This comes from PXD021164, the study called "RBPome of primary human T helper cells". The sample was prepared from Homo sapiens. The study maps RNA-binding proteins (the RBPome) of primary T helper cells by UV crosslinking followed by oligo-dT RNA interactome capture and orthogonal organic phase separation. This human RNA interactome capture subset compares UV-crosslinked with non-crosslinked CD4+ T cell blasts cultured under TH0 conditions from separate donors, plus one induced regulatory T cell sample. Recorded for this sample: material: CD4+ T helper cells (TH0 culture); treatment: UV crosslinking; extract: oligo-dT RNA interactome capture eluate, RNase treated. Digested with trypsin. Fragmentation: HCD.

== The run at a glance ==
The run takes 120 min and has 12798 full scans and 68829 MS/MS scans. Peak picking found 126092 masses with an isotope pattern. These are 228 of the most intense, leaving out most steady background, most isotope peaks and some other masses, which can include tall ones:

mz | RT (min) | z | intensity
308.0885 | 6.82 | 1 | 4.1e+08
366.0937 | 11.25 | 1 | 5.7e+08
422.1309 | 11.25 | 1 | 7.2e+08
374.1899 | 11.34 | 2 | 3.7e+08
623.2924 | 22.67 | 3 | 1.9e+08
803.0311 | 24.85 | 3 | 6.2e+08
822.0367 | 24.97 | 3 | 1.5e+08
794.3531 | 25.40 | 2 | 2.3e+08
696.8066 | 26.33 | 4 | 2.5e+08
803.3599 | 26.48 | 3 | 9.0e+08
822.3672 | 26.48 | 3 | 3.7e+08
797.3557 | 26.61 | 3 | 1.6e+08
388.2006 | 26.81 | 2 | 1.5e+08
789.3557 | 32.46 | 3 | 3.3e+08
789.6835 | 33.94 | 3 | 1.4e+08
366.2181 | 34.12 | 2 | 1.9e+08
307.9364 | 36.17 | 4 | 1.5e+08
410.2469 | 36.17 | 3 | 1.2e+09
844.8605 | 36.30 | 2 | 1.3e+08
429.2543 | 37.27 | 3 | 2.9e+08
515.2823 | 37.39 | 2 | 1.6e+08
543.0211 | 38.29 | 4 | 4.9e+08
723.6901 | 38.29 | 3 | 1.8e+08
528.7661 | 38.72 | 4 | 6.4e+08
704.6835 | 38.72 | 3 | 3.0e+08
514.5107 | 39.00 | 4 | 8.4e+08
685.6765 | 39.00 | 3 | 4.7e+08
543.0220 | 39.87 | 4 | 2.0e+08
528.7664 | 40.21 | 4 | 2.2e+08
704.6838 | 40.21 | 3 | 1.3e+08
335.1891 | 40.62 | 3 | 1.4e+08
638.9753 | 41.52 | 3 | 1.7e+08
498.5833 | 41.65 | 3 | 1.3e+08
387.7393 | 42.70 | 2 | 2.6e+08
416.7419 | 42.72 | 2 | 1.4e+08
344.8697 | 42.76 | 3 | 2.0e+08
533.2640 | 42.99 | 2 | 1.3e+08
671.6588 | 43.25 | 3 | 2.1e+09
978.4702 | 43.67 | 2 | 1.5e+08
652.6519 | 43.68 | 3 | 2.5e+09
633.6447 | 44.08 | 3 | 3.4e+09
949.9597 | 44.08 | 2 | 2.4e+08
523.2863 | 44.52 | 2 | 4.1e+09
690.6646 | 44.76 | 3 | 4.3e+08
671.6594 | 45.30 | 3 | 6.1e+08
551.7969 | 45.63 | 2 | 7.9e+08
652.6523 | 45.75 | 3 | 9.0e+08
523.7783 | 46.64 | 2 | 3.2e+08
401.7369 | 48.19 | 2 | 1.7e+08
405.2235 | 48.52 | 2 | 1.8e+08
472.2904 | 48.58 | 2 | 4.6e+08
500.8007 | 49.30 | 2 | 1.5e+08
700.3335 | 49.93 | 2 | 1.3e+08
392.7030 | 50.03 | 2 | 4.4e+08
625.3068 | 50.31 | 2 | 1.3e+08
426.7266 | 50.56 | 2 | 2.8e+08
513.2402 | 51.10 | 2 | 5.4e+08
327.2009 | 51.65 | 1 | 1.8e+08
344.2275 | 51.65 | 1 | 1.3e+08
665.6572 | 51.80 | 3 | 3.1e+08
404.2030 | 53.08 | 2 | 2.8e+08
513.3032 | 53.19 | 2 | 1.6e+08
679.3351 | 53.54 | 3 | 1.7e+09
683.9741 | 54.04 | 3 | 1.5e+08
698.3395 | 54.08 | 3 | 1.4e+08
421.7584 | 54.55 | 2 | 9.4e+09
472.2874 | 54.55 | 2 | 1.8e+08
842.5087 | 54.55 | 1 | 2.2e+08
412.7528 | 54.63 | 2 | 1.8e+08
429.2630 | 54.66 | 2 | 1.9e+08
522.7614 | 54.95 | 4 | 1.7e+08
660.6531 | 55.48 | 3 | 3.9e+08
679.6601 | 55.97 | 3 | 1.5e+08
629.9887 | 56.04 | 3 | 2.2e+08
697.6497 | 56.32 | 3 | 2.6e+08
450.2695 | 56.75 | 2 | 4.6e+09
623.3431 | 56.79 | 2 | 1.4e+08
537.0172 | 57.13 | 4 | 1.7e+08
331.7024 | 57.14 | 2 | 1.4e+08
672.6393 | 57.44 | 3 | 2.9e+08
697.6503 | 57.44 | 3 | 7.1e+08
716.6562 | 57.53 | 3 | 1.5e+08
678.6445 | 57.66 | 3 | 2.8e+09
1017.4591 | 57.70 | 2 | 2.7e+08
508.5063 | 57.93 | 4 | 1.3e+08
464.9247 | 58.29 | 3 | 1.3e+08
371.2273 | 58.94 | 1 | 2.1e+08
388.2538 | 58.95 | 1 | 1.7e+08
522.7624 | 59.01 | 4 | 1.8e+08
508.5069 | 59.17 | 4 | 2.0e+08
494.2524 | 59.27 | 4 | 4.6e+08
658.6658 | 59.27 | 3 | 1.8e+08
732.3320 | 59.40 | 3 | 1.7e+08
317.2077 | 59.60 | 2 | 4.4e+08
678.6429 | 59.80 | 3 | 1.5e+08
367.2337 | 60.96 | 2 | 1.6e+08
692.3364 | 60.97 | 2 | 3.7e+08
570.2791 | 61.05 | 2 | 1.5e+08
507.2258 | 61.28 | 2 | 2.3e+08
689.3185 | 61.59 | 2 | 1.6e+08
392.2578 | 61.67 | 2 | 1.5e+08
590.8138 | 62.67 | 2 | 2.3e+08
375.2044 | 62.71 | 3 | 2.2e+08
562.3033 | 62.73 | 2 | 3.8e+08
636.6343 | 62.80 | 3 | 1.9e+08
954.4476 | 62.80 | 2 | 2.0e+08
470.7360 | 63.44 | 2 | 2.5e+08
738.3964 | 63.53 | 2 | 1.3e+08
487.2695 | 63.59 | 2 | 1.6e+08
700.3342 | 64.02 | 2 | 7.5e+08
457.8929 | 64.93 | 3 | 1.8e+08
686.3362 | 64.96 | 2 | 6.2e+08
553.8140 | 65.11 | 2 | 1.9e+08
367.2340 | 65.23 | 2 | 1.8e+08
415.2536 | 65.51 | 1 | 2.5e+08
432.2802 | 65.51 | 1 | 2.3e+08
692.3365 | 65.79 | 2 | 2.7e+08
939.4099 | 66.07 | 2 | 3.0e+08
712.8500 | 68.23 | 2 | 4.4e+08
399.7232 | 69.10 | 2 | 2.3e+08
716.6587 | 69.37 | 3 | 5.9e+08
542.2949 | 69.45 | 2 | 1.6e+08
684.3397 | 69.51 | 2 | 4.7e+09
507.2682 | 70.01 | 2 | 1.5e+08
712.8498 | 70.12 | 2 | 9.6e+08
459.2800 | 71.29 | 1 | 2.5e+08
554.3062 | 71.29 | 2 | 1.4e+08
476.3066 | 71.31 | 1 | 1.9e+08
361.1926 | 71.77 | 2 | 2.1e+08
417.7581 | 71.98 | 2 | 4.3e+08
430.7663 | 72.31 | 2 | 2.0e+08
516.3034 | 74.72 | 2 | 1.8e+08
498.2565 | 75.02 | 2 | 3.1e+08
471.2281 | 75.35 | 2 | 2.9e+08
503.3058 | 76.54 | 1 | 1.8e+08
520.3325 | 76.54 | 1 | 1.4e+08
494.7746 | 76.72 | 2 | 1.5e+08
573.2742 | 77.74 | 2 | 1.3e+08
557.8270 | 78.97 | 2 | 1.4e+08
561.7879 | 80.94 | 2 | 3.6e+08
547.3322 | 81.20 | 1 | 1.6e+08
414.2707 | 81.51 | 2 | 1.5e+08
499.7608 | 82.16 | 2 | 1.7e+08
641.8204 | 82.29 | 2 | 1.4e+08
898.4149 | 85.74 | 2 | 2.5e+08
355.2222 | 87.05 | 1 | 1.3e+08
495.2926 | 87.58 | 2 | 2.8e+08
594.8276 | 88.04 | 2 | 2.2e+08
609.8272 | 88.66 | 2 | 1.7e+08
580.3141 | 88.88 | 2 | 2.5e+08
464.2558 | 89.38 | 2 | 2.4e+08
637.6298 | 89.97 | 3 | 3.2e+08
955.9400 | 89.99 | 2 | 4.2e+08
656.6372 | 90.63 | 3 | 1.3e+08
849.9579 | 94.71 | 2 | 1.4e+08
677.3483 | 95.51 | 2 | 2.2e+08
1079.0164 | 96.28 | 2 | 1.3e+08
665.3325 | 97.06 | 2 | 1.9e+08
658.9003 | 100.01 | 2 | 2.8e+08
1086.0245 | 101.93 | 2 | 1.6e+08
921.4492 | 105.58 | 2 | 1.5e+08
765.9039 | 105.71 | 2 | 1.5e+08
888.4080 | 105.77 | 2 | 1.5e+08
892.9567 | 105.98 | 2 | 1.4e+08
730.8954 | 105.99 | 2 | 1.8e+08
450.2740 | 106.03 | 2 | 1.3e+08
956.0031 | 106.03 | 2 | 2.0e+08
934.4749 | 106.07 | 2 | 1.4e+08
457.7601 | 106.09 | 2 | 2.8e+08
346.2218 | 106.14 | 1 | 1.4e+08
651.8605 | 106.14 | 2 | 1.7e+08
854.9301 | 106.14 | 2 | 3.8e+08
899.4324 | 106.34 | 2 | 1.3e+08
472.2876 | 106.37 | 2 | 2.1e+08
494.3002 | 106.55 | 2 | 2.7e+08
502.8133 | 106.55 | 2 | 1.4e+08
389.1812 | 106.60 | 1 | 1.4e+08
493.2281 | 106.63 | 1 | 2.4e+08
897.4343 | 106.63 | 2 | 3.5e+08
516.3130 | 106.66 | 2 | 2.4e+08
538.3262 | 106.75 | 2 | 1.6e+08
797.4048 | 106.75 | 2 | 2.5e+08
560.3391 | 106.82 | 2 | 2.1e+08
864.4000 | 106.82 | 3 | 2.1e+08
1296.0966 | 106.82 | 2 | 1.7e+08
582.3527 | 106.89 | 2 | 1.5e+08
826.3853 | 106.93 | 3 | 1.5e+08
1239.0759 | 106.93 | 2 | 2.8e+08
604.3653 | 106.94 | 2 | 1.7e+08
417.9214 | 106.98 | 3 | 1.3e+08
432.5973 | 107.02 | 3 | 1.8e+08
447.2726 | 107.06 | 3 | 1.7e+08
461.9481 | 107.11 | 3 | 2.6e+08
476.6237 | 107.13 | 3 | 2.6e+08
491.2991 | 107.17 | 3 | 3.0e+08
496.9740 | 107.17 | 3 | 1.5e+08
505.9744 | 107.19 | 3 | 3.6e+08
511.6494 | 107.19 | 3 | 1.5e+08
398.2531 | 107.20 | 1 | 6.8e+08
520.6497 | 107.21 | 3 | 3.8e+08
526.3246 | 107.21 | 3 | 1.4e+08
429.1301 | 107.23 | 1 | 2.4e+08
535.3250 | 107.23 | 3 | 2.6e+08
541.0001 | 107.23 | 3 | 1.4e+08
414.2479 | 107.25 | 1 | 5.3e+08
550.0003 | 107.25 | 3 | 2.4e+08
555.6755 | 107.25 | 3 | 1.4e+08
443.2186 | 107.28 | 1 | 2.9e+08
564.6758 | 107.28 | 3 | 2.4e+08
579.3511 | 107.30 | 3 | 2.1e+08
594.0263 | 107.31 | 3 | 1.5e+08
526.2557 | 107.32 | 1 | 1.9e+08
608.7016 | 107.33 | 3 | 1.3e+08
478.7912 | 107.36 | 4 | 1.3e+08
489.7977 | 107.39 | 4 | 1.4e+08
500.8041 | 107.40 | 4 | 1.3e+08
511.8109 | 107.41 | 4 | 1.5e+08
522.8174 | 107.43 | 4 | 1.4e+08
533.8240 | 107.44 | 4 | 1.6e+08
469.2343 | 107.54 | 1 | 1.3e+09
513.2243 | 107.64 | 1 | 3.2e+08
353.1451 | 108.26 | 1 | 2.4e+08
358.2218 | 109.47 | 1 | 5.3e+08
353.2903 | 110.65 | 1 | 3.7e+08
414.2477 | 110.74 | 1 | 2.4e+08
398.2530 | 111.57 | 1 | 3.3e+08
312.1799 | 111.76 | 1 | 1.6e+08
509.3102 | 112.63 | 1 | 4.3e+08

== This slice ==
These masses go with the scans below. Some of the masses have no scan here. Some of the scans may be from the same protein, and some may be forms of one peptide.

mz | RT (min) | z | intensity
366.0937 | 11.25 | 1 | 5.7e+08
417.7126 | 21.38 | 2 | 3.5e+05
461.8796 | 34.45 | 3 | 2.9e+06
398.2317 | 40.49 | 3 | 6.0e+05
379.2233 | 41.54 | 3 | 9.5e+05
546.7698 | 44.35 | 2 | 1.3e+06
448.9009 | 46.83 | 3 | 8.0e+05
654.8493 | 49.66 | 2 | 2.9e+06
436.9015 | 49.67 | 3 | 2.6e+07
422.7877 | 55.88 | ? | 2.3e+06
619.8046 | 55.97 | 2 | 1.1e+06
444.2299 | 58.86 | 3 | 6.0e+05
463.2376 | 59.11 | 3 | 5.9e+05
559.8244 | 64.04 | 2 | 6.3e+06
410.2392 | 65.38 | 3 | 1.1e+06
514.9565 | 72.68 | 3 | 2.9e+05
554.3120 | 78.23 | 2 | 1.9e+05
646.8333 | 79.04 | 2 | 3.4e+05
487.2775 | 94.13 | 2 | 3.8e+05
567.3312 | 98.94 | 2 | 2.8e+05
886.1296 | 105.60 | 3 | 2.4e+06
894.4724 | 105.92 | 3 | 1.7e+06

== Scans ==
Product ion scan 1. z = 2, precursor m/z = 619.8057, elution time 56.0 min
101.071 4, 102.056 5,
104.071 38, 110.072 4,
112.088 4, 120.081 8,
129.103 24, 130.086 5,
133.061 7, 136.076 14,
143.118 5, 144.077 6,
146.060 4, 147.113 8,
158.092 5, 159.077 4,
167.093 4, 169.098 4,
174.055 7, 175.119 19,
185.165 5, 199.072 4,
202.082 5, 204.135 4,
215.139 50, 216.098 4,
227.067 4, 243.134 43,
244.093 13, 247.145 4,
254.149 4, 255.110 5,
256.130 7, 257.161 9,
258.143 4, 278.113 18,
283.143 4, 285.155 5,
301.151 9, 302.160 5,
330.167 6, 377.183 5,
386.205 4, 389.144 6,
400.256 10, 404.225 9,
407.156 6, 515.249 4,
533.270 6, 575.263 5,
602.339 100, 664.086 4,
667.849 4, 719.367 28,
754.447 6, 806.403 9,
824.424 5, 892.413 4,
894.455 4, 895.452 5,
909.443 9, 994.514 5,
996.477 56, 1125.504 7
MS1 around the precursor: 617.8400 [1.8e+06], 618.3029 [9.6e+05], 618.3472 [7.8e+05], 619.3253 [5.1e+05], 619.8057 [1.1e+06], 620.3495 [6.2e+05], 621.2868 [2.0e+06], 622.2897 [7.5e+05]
Candidates, best first:
1) IESW(+3.99)VSETQR	90%
Assigned peaks: 101.071 Imm-Q; 102.056 Imm-E; 112.088 Imm-R-NH3; 158.092 y1-NH3; 175.119 y1; 215.139 a2; 243.134 b2; 330.167 b3; 377.183 int. SW(+3.99)V; 389.144 int. ESW(+3.99)-H2O; 404.225 y3; 407.156 int. ESW(+3.99); 533.270 y4; 719.367 y6; 892.413 y7-NH3; 909.443 y7; 996.477 y8; 1125.504 y9

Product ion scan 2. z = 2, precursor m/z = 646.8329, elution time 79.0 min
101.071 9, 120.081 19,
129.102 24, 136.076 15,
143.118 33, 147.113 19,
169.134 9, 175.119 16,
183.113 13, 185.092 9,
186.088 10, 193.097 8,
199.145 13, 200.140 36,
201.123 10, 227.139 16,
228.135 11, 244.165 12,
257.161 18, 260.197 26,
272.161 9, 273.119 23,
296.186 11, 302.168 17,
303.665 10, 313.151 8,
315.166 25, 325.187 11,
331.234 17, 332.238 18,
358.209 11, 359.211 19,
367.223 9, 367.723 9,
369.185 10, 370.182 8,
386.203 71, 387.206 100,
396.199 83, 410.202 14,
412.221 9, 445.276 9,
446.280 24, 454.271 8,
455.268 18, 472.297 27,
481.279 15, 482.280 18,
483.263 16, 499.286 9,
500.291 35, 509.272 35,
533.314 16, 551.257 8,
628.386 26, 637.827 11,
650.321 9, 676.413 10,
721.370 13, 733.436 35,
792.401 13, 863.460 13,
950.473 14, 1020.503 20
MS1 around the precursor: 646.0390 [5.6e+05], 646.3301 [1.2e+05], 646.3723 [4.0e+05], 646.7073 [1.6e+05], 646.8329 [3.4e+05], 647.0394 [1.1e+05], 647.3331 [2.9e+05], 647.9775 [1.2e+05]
Candidates, best first:
1) QTLSAAAVFNDR	90%
Assigned peaks: 101.071 a1; 120.081 Imm-F; 175.119 y1; 273.119 y2-NH3; 325.187 b3-H2O; 412.221 b4-H2O; 483.263 b5-H2O; 551.257 y4; 637.827 parent-H2O^2; 650.321 y5; 721.370 y6; 792.401 y7; 950.473 y9

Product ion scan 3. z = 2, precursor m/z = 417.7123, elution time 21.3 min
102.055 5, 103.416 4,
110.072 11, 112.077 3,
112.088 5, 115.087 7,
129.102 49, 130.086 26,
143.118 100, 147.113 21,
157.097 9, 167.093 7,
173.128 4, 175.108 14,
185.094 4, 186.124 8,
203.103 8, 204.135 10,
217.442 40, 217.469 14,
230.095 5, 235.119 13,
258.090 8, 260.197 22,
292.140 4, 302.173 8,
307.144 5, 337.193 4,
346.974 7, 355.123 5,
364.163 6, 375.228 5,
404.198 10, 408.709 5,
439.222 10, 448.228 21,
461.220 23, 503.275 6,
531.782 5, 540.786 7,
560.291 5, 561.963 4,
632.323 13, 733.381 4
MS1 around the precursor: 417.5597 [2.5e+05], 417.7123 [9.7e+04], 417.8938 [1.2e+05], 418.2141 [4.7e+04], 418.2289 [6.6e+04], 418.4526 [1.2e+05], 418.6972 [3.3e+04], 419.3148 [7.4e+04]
Candidates, best first:
1) TTEQDLK	99%
Assigned peaks: 102.055 Imm-E; 129.102 y1-H2O; 130.086 y1-NH3; 147.113 y1; 175.108 a2; 185.094 b2-H2O; 203.103 b2; 260.197 y2; 375.228 y3; 408.709 parent-H2O^2; 503.275 y4; 632.323 y5; 733.381 y6

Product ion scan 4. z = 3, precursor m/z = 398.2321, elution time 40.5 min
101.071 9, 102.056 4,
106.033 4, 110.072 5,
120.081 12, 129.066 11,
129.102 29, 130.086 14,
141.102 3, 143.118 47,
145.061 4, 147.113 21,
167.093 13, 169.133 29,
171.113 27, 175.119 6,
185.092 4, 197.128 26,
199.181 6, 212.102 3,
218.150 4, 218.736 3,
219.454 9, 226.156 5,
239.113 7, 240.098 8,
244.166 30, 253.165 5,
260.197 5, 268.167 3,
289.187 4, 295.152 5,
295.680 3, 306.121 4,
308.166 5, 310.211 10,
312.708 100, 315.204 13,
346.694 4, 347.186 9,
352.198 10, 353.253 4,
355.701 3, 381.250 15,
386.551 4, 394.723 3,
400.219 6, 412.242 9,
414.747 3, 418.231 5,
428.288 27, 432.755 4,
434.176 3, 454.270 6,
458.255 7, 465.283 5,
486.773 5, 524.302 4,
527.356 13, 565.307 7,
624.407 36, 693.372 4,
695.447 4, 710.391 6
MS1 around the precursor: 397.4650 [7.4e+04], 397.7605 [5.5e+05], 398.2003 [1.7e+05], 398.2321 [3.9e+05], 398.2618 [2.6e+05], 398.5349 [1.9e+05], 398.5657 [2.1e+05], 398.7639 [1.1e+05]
Candidates, best first:
1) QQLLQQH(+57.02)IK	90%
Assigned peaks: 101.071 a1; 110.072 Imm-H; 129.102 y1-H2O; 130.086 y1-NH3; 147.113 y1; 239.113 b2-H2O; 240.098 b2-NH3; 260.197 y2; 347.186 y5-NH3^2; 352.198 b3-H2O; 355.701 y5^2; 412.242 y6^2; 454.270 y3; 465.283 b4-H2O; 524.302 y8-NH3^2; 565.307 y4-NH3; 693.372 y5-NH3; 710.391 y5

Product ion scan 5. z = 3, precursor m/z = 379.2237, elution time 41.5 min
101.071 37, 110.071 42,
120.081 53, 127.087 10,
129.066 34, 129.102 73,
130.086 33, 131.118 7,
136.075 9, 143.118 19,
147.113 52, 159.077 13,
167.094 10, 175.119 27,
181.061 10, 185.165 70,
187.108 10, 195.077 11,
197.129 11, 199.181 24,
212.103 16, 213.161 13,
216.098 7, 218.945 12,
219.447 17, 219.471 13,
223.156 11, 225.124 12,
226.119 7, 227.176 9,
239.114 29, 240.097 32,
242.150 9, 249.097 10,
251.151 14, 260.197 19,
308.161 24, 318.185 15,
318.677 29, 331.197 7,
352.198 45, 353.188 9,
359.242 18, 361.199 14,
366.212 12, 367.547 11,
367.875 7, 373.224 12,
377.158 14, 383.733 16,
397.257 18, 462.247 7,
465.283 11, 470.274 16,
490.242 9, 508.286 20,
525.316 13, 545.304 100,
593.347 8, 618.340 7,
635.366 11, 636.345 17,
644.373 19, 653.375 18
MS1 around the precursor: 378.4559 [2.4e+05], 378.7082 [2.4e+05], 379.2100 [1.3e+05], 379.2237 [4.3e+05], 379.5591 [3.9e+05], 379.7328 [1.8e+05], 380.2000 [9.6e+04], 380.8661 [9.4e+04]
Compared with scan 4, the neutral mass is about 57.03 Da lighter. The peaks in common include that scan's y1 and y2. Shifted by that mass, divided by the ion's charge: that scan's y5 to 653.375, y6^2 to 383.733.
Candidates, best first:
1) QQLLQQHIK	99%
Assigned peaks: 101.071 a1; 110.071 Imm-H; 129.102 y1-H2O; 130.086 y1-NH3; 147.113 y1; 239.114 b2-H2O; 240.097 b2-NH3; 260.197 y2; 318.677 y5-NH3^2; 352.198 b3-H2O; 373.224 parent-H2O^3; 383.733 y6^2; 397.257 y3; 465.283 b4-H2O; 508.286 y4-NH3; 525.316 y4; 593.347 b5-H2O; 636.345 y5-NH3; 653.375 y5

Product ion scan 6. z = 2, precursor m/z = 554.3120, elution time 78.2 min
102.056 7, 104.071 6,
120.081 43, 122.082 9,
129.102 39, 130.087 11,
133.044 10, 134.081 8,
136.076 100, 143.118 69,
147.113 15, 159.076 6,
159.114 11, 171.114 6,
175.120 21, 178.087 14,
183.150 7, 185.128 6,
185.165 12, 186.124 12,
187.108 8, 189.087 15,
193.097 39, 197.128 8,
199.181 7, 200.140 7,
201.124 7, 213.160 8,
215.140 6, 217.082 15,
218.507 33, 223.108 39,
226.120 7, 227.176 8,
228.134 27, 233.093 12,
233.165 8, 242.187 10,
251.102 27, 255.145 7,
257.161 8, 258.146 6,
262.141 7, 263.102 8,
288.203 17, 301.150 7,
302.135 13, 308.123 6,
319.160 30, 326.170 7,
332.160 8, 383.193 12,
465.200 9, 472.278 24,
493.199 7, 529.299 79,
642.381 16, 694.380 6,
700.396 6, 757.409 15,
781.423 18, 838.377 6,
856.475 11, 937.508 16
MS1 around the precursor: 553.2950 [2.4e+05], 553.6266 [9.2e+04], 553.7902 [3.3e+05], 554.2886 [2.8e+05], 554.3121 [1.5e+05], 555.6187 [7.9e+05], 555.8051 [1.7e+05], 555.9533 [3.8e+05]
Candidates, best first:
1) (+57.02)-LGVSGYLVSR	55%
Assigned peaks: 136.076 Imm-Y; 143.118 a1; 171.114 b1; 175.120 y1; 200.140 a2; 228.134 b2; 301.150 int. GVSG; 308.123 int. SGY; 694.380 y6; 781.423 y7; 937.508 y9

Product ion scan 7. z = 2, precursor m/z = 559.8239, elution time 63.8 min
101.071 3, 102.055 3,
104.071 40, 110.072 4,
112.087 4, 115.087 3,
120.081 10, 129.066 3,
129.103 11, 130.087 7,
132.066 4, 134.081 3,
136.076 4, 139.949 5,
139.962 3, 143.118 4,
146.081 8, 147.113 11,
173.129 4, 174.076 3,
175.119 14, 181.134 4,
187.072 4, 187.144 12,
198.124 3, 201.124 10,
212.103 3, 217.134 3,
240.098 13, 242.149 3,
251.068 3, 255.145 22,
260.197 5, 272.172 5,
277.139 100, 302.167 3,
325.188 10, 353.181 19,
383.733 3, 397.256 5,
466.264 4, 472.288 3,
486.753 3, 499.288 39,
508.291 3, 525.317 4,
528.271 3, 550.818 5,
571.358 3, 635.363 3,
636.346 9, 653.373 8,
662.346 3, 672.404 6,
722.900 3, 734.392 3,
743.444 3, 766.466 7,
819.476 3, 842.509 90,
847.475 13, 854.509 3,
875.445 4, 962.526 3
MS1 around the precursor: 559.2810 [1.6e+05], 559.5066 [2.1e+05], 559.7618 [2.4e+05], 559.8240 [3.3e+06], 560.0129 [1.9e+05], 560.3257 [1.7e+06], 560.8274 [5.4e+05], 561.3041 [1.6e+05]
Against scan 5, this peptide measures about 17.02 Da lighter. The peaks in common include that scan's y1, y2, y3, y4, y5 and y6^2.
Candidates, best first:
1) (-17.03)-QQLLQQHIK	90%
Assigned peaks: 101.071 Imm-Q; 110.072 Imm-H; 129.103 y1-H2O; 130.087 y1-NH3; 147.113 y1; 212.103 a2; 240.098 b2; 260.197 y2; 325.188 a3; 353.181 b3; 383.733 y6^2; 397.256 y3; 466.264 b4; 508.291 y4-NH3; 525.317 y4; 550.818 parent-H2O^2; 636.346 y5-NH3; 653.373 y5; 766.466 y6

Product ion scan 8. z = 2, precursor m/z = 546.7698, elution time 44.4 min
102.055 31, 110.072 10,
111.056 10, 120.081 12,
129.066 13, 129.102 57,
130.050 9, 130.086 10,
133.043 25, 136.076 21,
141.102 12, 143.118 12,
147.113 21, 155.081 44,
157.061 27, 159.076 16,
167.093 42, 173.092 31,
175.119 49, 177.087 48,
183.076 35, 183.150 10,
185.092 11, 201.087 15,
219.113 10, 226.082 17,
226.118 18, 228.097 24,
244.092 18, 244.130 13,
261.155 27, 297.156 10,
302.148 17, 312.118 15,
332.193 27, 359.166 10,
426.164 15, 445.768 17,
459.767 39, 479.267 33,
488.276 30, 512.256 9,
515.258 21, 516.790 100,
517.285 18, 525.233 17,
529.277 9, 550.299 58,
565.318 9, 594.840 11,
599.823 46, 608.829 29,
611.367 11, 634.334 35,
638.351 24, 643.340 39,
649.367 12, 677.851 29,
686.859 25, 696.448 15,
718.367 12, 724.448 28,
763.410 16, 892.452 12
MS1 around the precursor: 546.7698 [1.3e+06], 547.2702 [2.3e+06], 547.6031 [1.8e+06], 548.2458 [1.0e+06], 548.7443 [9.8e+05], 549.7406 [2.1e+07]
Candidates, best first:
1) EAENVAFANK	99%
Assigned peaks: 102.055 a1; 120.081 Imm-F; 129.102 y1-H2O; 130.086 y1-NH3; 147.113 y1; 173.092 a2; 183.076 b2-H2O; 201.087 b2; 244.130 y2-NH3; 261.155 y2; 312.118 b3-H2O; 332.193 y3; 426.164 b4-H2O; 525.233 b5-H2O; 550.299 y5; 649.367 y6; 763.410 y7; 892.452 y8

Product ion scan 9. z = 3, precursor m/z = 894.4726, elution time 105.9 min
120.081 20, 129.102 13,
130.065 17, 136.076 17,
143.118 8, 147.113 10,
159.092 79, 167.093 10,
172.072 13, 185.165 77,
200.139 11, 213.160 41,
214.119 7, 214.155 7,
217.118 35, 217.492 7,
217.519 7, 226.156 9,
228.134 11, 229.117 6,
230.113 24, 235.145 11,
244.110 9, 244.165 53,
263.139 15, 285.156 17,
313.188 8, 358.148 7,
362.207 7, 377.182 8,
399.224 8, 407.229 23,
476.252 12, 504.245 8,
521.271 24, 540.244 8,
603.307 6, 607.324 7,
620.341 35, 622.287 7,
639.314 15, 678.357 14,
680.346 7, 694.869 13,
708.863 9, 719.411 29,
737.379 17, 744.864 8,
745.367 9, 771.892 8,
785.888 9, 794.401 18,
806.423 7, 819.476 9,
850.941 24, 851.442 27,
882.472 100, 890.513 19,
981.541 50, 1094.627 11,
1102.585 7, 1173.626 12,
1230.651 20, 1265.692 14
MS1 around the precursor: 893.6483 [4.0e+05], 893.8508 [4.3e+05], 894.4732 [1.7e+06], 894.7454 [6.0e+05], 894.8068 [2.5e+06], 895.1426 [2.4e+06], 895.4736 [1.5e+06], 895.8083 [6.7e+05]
Candidates, best first:
1) LVEGILH(+57.02)APDAGWGNLVYVVNYPK	55%
2) LVE(+57.02)GILHAPDAGWGNLVYVVNYPK	15%
Too few site-determining ions to place the modification firmly.
Assigned peaks under the best match: 129.102 y1-H2O; 136.076 Imm-Y; 147.113 y1; 159.092 Imm-W; 172.072 int. GN; 185.165 a2; 200.139 int. NL-CO; 213.160 b2; 214.119 int. VN; 226.156 y2-H2O; 228.134 int. NL; 229.117 int. VE; 235.145 int. VY-CO; 244.110 int. GW; 244.165 y2; 263.139 int. VY; 285.156 int. GNL; 313.188 int. VVN; 362.207 int. VYV; 377.182 int. VNY; 399.224 b4; 407.229 y3; 476.252 int. YVVN; 504.245 y4-NH3; 521.271 y4; 620.341 y5; 708.863 b13^2; 719.411 y6; 737.379 b14^2; 785.888 b15-NH3^2; 794.401 b15^2; 819.476 b7; 850.941 b16^2; 851.442 b16^2 iso1; 882.472 y7; 890.513 b8; 981.541 y8; 1094.627 y9; 1102.585 b10; 1173.626 b11; 1230.651 b12; 1265.692 y11

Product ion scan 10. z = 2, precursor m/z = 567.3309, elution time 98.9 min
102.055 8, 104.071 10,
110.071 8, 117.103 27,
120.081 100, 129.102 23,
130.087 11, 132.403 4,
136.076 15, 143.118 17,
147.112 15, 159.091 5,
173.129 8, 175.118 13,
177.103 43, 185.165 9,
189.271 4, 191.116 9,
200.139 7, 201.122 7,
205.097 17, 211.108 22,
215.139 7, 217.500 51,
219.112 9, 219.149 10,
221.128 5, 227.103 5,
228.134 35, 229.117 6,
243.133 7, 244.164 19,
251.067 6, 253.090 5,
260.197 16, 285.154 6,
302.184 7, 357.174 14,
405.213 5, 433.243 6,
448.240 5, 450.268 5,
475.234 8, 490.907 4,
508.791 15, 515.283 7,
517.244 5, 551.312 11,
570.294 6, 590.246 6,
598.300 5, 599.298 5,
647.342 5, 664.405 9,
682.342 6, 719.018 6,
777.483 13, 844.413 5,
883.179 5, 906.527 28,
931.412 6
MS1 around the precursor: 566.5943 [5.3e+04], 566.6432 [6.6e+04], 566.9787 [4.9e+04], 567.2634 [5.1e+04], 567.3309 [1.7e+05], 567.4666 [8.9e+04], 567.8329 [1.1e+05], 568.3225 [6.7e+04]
Candidates, best first:
1) VQEIITW(+3.99)LK	90%
Assigned peaks: 102.055 Imm-E; 129.102 y1-H2O; 130.087 y1-NH3; 147.112 y1; 159.091 Imm-W; 200.139 a2; 211.108 b2-NH3; 228.134 b2; 260.197 y2; 357.174 b3; 405.213 int. ITW(+3.99); 433.243 y3-NH3; 450.268 y3; 508.791 y8-H2O^2; 551.312 y4; 664.405 y5; 777.483 y6; 906.527 y7

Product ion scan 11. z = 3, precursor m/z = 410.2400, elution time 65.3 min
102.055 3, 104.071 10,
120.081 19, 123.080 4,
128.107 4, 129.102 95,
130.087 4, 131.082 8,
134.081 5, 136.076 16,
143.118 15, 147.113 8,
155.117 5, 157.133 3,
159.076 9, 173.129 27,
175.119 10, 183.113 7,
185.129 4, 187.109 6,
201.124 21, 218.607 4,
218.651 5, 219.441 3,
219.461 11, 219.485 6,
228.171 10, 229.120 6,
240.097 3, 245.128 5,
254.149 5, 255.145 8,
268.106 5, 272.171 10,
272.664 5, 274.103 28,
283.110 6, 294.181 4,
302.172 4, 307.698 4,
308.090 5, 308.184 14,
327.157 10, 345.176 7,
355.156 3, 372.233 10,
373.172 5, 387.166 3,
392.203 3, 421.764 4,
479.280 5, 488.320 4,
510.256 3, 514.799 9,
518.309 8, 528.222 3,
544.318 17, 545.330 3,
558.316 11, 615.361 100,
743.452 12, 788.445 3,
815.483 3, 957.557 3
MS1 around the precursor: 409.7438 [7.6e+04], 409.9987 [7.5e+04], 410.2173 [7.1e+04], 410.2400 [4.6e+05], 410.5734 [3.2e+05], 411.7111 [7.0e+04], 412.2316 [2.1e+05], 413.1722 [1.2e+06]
Candidates, best first:
1) LSADVKPFVPR	99%
Assigned peaks: 120.081 Imm-F; 131.082 int. SA-CO; 159.076 int. SA; 173.129 a2; 175.119 y1; 183.113 b2-H2O; 201.124 b2; 228.171 int. VK; 245.128 int. PF; 254.149 b3-H2O; 255.145 y2-NH3; 272.171 y2; 274.103 int. SAD; 308.184 y5^2; 372.233 y6^2; 373.172 int. SADV; 421.764 y7^2; 479.280 b9^2; 514.799 y9^2; 518.309 y4; 558.316 y10^2; 615.361 y5; 743.452 y6

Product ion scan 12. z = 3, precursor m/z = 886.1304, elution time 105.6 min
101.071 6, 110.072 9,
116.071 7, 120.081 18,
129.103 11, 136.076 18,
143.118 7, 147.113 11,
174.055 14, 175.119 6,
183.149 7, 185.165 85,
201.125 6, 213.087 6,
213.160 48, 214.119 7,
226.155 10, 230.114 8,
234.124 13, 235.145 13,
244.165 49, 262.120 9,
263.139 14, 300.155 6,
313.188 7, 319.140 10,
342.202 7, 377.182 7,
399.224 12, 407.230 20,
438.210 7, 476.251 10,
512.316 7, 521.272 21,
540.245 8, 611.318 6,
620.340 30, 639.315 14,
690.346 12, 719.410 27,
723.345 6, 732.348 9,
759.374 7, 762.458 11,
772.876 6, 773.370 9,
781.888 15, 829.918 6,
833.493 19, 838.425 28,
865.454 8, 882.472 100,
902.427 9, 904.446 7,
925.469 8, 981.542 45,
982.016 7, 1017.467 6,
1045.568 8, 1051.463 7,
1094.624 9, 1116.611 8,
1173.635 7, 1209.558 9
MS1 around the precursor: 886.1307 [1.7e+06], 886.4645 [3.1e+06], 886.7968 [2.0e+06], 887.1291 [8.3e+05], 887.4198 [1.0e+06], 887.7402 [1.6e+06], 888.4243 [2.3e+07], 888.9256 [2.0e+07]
Candidates, best first:
1) LVEGILHAPDAGW(+31.99)GNLVYVVNYPK	85%
Assigned peaks: 110.072 Imm-H; 129.103 y1-H2O; 136.076 Imm-Y; 147.113 y1; 185.165 a2; 213.087 int. PD; 213.160 b2; 214.119 int. VN; 226.155 y2-H2O; 235.145 int. VY-CO; 244.165 y2; 263.139 int. VY; 300.155 int. EGI; 313.188 int. VVN; 342.202 b3; 377.182 int. VNY; 399.224 b4; 407.230 y3; 476.251 int. YVVN; 521.272 y4; 620.340 y5; 719.410 y6; 762.458 b7; 772.876 b15-H2O^2; 773.370 b15-NH3^2; 781.888 b15^2; 829.918 b16-NH3^2; 833.493 b8; 838.425 b16^2; 865.454 y7-NH3; 882.472 y7; 981.542 y8; 1045.568 b10; 1094.624 y9; 1116.611 b11; 1173.635 b12

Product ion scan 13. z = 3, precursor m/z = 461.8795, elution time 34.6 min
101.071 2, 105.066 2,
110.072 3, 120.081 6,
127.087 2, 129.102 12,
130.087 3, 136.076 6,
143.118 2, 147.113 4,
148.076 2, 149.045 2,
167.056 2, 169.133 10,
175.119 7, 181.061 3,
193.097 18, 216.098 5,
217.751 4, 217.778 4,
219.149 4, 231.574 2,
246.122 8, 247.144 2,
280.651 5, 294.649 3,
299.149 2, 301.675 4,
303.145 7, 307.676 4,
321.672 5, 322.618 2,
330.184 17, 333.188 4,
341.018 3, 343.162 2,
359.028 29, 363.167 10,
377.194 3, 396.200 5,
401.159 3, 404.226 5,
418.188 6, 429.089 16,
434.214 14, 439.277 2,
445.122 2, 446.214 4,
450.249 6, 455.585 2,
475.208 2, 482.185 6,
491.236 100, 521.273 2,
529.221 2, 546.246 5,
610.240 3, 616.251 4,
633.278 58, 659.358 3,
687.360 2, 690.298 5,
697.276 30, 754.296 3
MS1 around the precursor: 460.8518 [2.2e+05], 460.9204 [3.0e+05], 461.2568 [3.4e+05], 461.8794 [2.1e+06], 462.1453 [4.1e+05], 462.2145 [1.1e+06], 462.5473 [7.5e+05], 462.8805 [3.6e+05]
Candidates, best first:
1) (+57.02)-YRNPVSQC(+57.02)M(+15.99)R	70%
Assigned peaks: 101.071 Imm-Q; 136.076 Imm-Y; 175.119 y1; 193.097 a1; 246.122 b3^2; 294.649 b4^2; 377.194 b2; 418.188 y3-CH4SO; 482.185 y3; 491.236 b3; 546.246 y4-CH4SO; 610.240 y4; 633.278 y5-CH4SO; 659.358 a5; 687.360 b5; 697.276 y5

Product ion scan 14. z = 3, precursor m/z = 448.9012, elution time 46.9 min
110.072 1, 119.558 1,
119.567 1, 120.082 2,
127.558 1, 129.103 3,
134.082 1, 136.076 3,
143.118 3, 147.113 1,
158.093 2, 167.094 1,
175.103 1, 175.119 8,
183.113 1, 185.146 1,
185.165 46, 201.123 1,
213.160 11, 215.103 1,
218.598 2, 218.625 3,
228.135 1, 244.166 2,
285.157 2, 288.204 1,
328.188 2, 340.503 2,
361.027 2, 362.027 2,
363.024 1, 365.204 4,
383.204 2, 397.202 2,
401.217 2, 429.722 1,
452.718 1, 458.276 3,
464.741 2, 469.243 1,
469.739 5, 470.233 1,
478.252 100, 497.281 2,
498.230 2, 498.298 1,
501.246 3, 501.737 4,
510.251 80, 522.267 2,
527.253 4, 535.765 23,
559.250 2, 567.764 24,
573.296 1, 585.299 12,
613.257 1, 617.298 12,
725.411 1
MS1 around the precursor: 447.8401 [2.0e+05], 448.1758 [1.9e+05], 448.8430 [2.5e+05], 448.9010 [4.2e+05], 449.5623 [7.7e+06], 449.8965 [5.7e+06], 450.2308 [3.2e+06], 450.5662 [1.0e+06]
Candidates, best first: not identified

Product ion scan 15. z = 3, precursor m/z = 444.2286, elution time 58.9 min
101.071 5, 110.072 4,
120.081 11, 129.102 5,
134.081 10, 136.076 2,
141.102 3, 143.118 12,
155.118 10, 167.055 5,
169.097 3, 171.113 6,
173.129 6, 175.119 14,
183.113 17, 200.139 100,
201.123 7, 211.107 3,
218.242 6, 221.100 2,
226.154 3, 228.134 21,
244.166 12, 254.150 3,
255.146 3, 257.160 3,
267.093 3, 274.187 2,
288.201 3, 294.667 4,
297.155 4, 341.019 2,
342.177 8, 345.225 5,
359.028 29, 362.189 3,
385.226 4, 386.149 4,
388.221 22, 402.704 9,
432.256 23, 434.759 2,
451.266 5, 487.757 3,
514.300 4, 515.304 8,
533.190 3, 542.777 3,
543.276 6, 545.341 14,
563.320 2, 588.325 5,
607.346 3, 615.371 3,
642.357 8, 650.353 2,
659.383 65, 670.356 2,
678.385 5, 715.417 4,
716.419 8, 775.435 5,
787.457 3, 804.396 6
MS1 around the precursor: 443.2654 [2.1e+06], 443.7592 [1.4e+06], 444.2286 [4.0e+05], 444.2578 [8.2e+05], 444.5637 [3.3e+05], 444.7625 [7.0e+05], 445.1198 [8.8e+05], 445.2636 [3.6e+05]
Candidates, best first:
1) EVQGISEHYLR	90%
Assigned peaks: 101.071 Imm-Q; 110.072 Imm-H; 136.076 Imm-Y; 175.119 y1; 201.123 a2; 211.107 b2-H2O; 288.201 y2; 294.667 y4^2; 402.704 y6^2; 451.266 y3; 487.757 y8^2; 542.777 y9-H2O^2; 543.276 y9-NH3^2; 588.325 y4; 804.396 y6

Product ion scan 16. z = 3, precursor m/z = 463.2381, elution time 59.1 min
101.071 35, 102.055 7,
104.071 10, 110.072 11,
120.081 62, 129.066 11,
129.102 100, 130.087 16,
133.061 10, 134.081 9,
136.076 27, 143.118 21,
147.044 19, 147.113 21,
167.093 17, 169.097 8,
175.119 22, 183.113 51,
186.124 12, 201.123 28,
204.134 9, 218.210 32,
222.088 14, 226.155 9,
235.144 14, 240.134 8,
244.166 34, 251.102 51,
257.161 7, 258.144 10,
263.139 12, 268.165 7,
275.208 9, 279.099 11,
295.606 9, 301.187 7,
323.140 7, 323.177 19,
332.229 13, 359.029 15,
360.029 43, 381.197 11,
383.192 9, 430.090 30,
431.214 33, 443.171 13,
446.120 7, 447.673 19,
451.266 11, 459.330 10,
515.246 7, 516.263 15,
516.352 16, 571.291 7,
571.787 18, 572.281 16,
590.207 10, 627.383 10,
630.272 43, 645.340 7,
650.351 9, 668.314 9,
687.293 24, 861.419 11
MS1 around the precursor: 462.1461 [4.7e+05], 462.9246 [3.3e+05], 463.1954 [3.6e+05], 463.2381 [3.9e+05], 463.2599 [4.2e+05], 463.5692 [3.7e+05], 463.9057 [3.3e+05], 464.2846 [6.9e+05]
Compared with scan 15, the neutral mass is about 57.03 Da heavier. Recurring here: that scan's y1 and y3. Moved by the same mass, divided by the ion's charge: scan 15's y4 to 645.340, y4^2 to 323.177, y6 to 861.419, y6^2 to 431.214, y8^2 to 516.263.
Candidates, best first:
1) EVQGISEH(+57.02)YLR	60%
Assigned peaks: 101.071 Imm-Q; 102.055 a1; 110.072 Imm-H; 136.076 Imm-Y; 175.119 y1; 201.123 a2; 323.177 y4^2; 431.214 y6^2; 451.266 y3; 516.263 y8^2; 571.291 y9-H2O^2; 571.787 y9-NH3^2; 645.340 y4; 861.419 y6

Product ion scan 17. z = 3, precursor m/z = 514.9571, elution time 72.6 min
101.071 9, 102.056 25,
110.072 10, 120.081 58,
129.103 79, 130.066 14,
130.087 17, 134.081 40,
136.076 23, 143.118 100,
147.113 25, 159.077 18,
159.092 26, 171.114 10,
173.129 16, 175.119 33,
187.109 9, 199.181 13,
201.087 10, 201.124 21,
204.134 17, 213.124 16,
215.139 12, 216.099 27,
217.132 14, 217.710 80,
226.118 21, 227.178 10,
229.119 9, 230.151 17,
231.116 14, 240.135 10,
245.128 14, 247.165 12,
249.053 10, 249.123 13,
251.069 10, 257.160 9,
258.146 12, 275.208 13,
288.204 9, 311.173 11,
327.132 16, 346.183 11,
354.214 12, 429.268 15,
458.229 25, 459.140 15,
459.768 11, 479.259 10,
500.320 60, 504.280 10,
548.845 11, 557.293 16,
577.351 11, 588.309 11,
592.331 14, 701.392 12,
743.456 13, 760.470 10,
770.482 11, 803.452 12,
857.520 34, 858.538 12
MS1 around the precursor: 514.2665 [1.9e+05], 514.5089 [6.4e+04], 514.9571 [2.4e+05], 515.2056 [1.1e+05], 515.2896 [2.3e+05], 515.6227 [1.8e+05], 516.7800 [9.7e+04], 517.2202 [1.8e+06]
Candidates, best first:
1) (+57.02)-LSAEVEPFIPQKK	90%
Assigned peaks: 101.071 Imm-Q; 102.056 Imm-E; 120.081 Imm-F; 129.103 y1-H2O; 130.087 y1-NH3; 143.118 a1; 147.113 y1; 171.114 b1; 230.151 a2; 240.135 b2-H2O; 258.146 b2; 275.208 y2; 311.173 b3-H2O; 354.214 int. PQK; 429.268 y7^2; 458.229 b4; 500.320 y4; 557.293 b5; 743.456 y6-NH3; 760.470 y6; 857.520 y7

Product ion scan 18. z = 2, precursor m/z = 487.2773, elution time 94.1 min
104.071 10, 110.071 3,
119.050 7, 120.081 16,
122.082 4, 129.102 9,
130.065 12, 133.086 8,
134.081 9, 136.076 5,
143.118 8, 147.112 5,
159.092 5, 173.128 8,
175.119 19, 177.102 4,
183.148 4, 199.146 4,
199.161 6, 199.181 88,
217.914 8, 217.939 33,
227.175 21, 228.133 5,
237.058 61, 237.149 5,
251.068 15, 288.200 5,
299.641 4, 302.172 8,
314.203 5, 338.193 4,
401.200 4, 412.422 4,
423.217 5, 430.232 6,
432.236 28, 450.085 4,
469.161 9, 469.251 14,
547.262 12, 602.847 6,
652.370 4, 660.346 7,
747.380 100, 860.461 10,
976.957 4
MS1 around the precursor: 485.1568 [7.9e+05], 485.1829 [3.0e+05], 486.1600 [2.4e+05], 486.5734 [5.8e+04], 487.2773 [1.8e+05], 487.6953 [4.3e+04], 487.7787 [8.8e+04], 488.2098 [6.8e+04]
Candidates, best first:
1) IISLDAWR	95%
Assigned peaks: 159.092 Imm-W; 175.119 y1; 199.181 a2; 227.175 b2; 314.203 b3; 432.236 y3; 547.262 y4; 660.346 y5; 747.380 y6; 860.461 y7

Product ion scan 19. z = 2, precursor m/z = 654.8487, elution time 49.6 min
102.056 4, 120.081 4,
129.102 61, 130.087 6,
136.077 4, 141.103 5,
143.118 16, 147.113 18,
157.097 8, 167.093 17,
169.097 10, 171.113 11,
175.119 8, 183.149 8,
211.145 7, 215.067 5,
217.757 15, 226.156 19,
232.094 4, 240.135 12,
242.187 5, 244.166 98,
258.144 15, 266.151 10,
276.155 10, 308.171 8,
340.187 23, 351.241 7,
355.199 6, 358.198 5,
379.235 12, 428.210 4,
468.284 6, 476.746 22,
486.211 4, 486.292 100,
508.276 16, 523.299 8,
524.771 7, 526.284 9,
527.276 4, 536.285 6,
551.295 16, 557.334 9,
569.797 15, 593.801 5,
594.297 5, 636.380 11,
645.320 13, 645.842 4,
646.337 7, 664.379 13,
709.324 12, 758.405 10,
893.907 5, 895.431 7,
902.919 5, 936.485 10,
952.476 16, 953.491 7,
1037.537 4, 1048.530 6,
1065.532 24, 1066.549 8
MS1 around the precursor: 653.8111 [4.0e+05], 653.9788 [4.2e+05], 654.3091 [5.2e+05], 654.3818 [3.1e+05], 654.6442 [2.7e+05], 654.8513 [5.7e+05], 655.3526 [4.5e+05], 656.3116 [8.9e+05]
Candidates, best first:
1) GISVH(+57.02)ISNAEPK	90%
Assigned peaks: 102.056 Imm-E; 129.102 y1-H2O; 130.087 y1-NH3; 143.118 a2; 147.113 y1; 171.113 b2; 226.156 y2-H2O; 240.135 b3-H2O; 244.166 y2; 258.144 b3; 308.171 int. H(+57.02)I; 355.199 y3-H2O; 476.746 y8^2; 523.299 a5; 526.284 y9^2; 551.295 b5; 569.797 y10^2; 636.380 a6; 645.320 y6; 645.842 parent-H2O^2; 646.337 parent-NH3^2; 664.379 b6; 758.405 y7; 936.485 b9; 1037.537 a10; 1065.532 b10

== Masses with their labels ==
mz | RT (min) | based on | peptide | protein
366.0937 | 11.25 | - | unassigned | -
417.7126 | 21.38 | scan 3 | TTEQDLK | TARDBP
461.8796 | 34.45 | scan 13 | (+57.02)-YRNPVSQC(+57.02)M(+15.99)R (uncertain) | TARDBP, if the peptide is right
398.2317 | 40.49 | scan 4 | QQLLQQH(+57.02)IK | SECISBP2L
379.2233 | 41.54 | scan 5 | QQLLQQHIK | SECISBP2L
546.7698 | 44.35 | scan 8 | EAENVAFANK | RNF213
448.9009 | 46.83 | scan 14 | unassigned | -
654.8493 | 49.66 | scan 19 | GISVH(+57.02)ISNAEPK | TARDBP
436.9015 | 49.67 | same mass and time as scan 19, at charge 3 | GISVH(+57.02)ISNAEPK | TARDBP
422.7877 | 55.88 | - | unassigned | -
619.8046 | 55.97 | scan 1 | IESW(+3.99)VSETQR | SECISBP2L
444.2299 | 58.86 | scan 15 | EVQGISEHYLR | XRN1
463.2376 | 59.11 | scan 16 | EVQGISEH(+57.02)YLR (uncertain) | XRN1, if the peptide is right
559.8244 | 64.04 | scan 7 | (-17.03)-QQLLQQHIK | SECISBP2L
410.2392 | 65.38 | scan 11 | LSADVKPFVPR | SECISBP2
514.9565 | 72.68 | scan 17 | (+57.02)-LSAEVEPFIPQKK | SECISBP2L
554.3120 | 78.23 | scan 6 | (+57.02)-LGVSGYLVSR (uncertain) | XRN1, if the peptide is right
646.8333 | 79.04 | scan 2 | QTLSAAAVFNDR | RNF213
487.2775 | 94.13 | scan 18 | IISLDAWR | XRN1
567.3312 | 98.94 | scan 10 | VQEIITW(+3.99)LK | XRN1
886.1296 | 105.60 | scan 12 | LVEGILHAPDAGW(+31.99)GNLVYVVNYPK | TARDBP
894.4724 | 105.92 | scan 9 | LVEGILH(+57.02)APDAGWGNLVYVVNYPK (uncertain) | TARDBP, if the peptide is right

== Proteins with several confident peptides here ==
- Scans 1, 4, 5, 7 and 17: 3 peptides of Selenocysteine insertion sequence-binding protein 2-like (SECISBP2L, Q93073). These scans cover residues 12-24, 177-185 and 1017-1026 of its 1101 residues.
- Scans 2 and 8: 2 peptides of E3 ubiquitin-protein ligase RNF213 (RNF213, Q63HN8). These scans cover residues 1972-1983 and 2466-2475 of its 5207 residues.
- Scans 3, 12 and 19: 3 peptides of TAR DNA-binding protein 43 (TARDBP, Q13148). These scans cover residues 56-79, 115-121 and 252-263 of its 414 residues. Scans 9 and 13 may belong here too.
- Scans 10, 15 and 18: 3 peptides of 5'-3' exoribonuclease 1 (XRN1, Q8IZH2). These scans cover residues 631-638, 773-783 and 1027-1035 of its 1706 residues. Scans 6 and 16 may belong here too.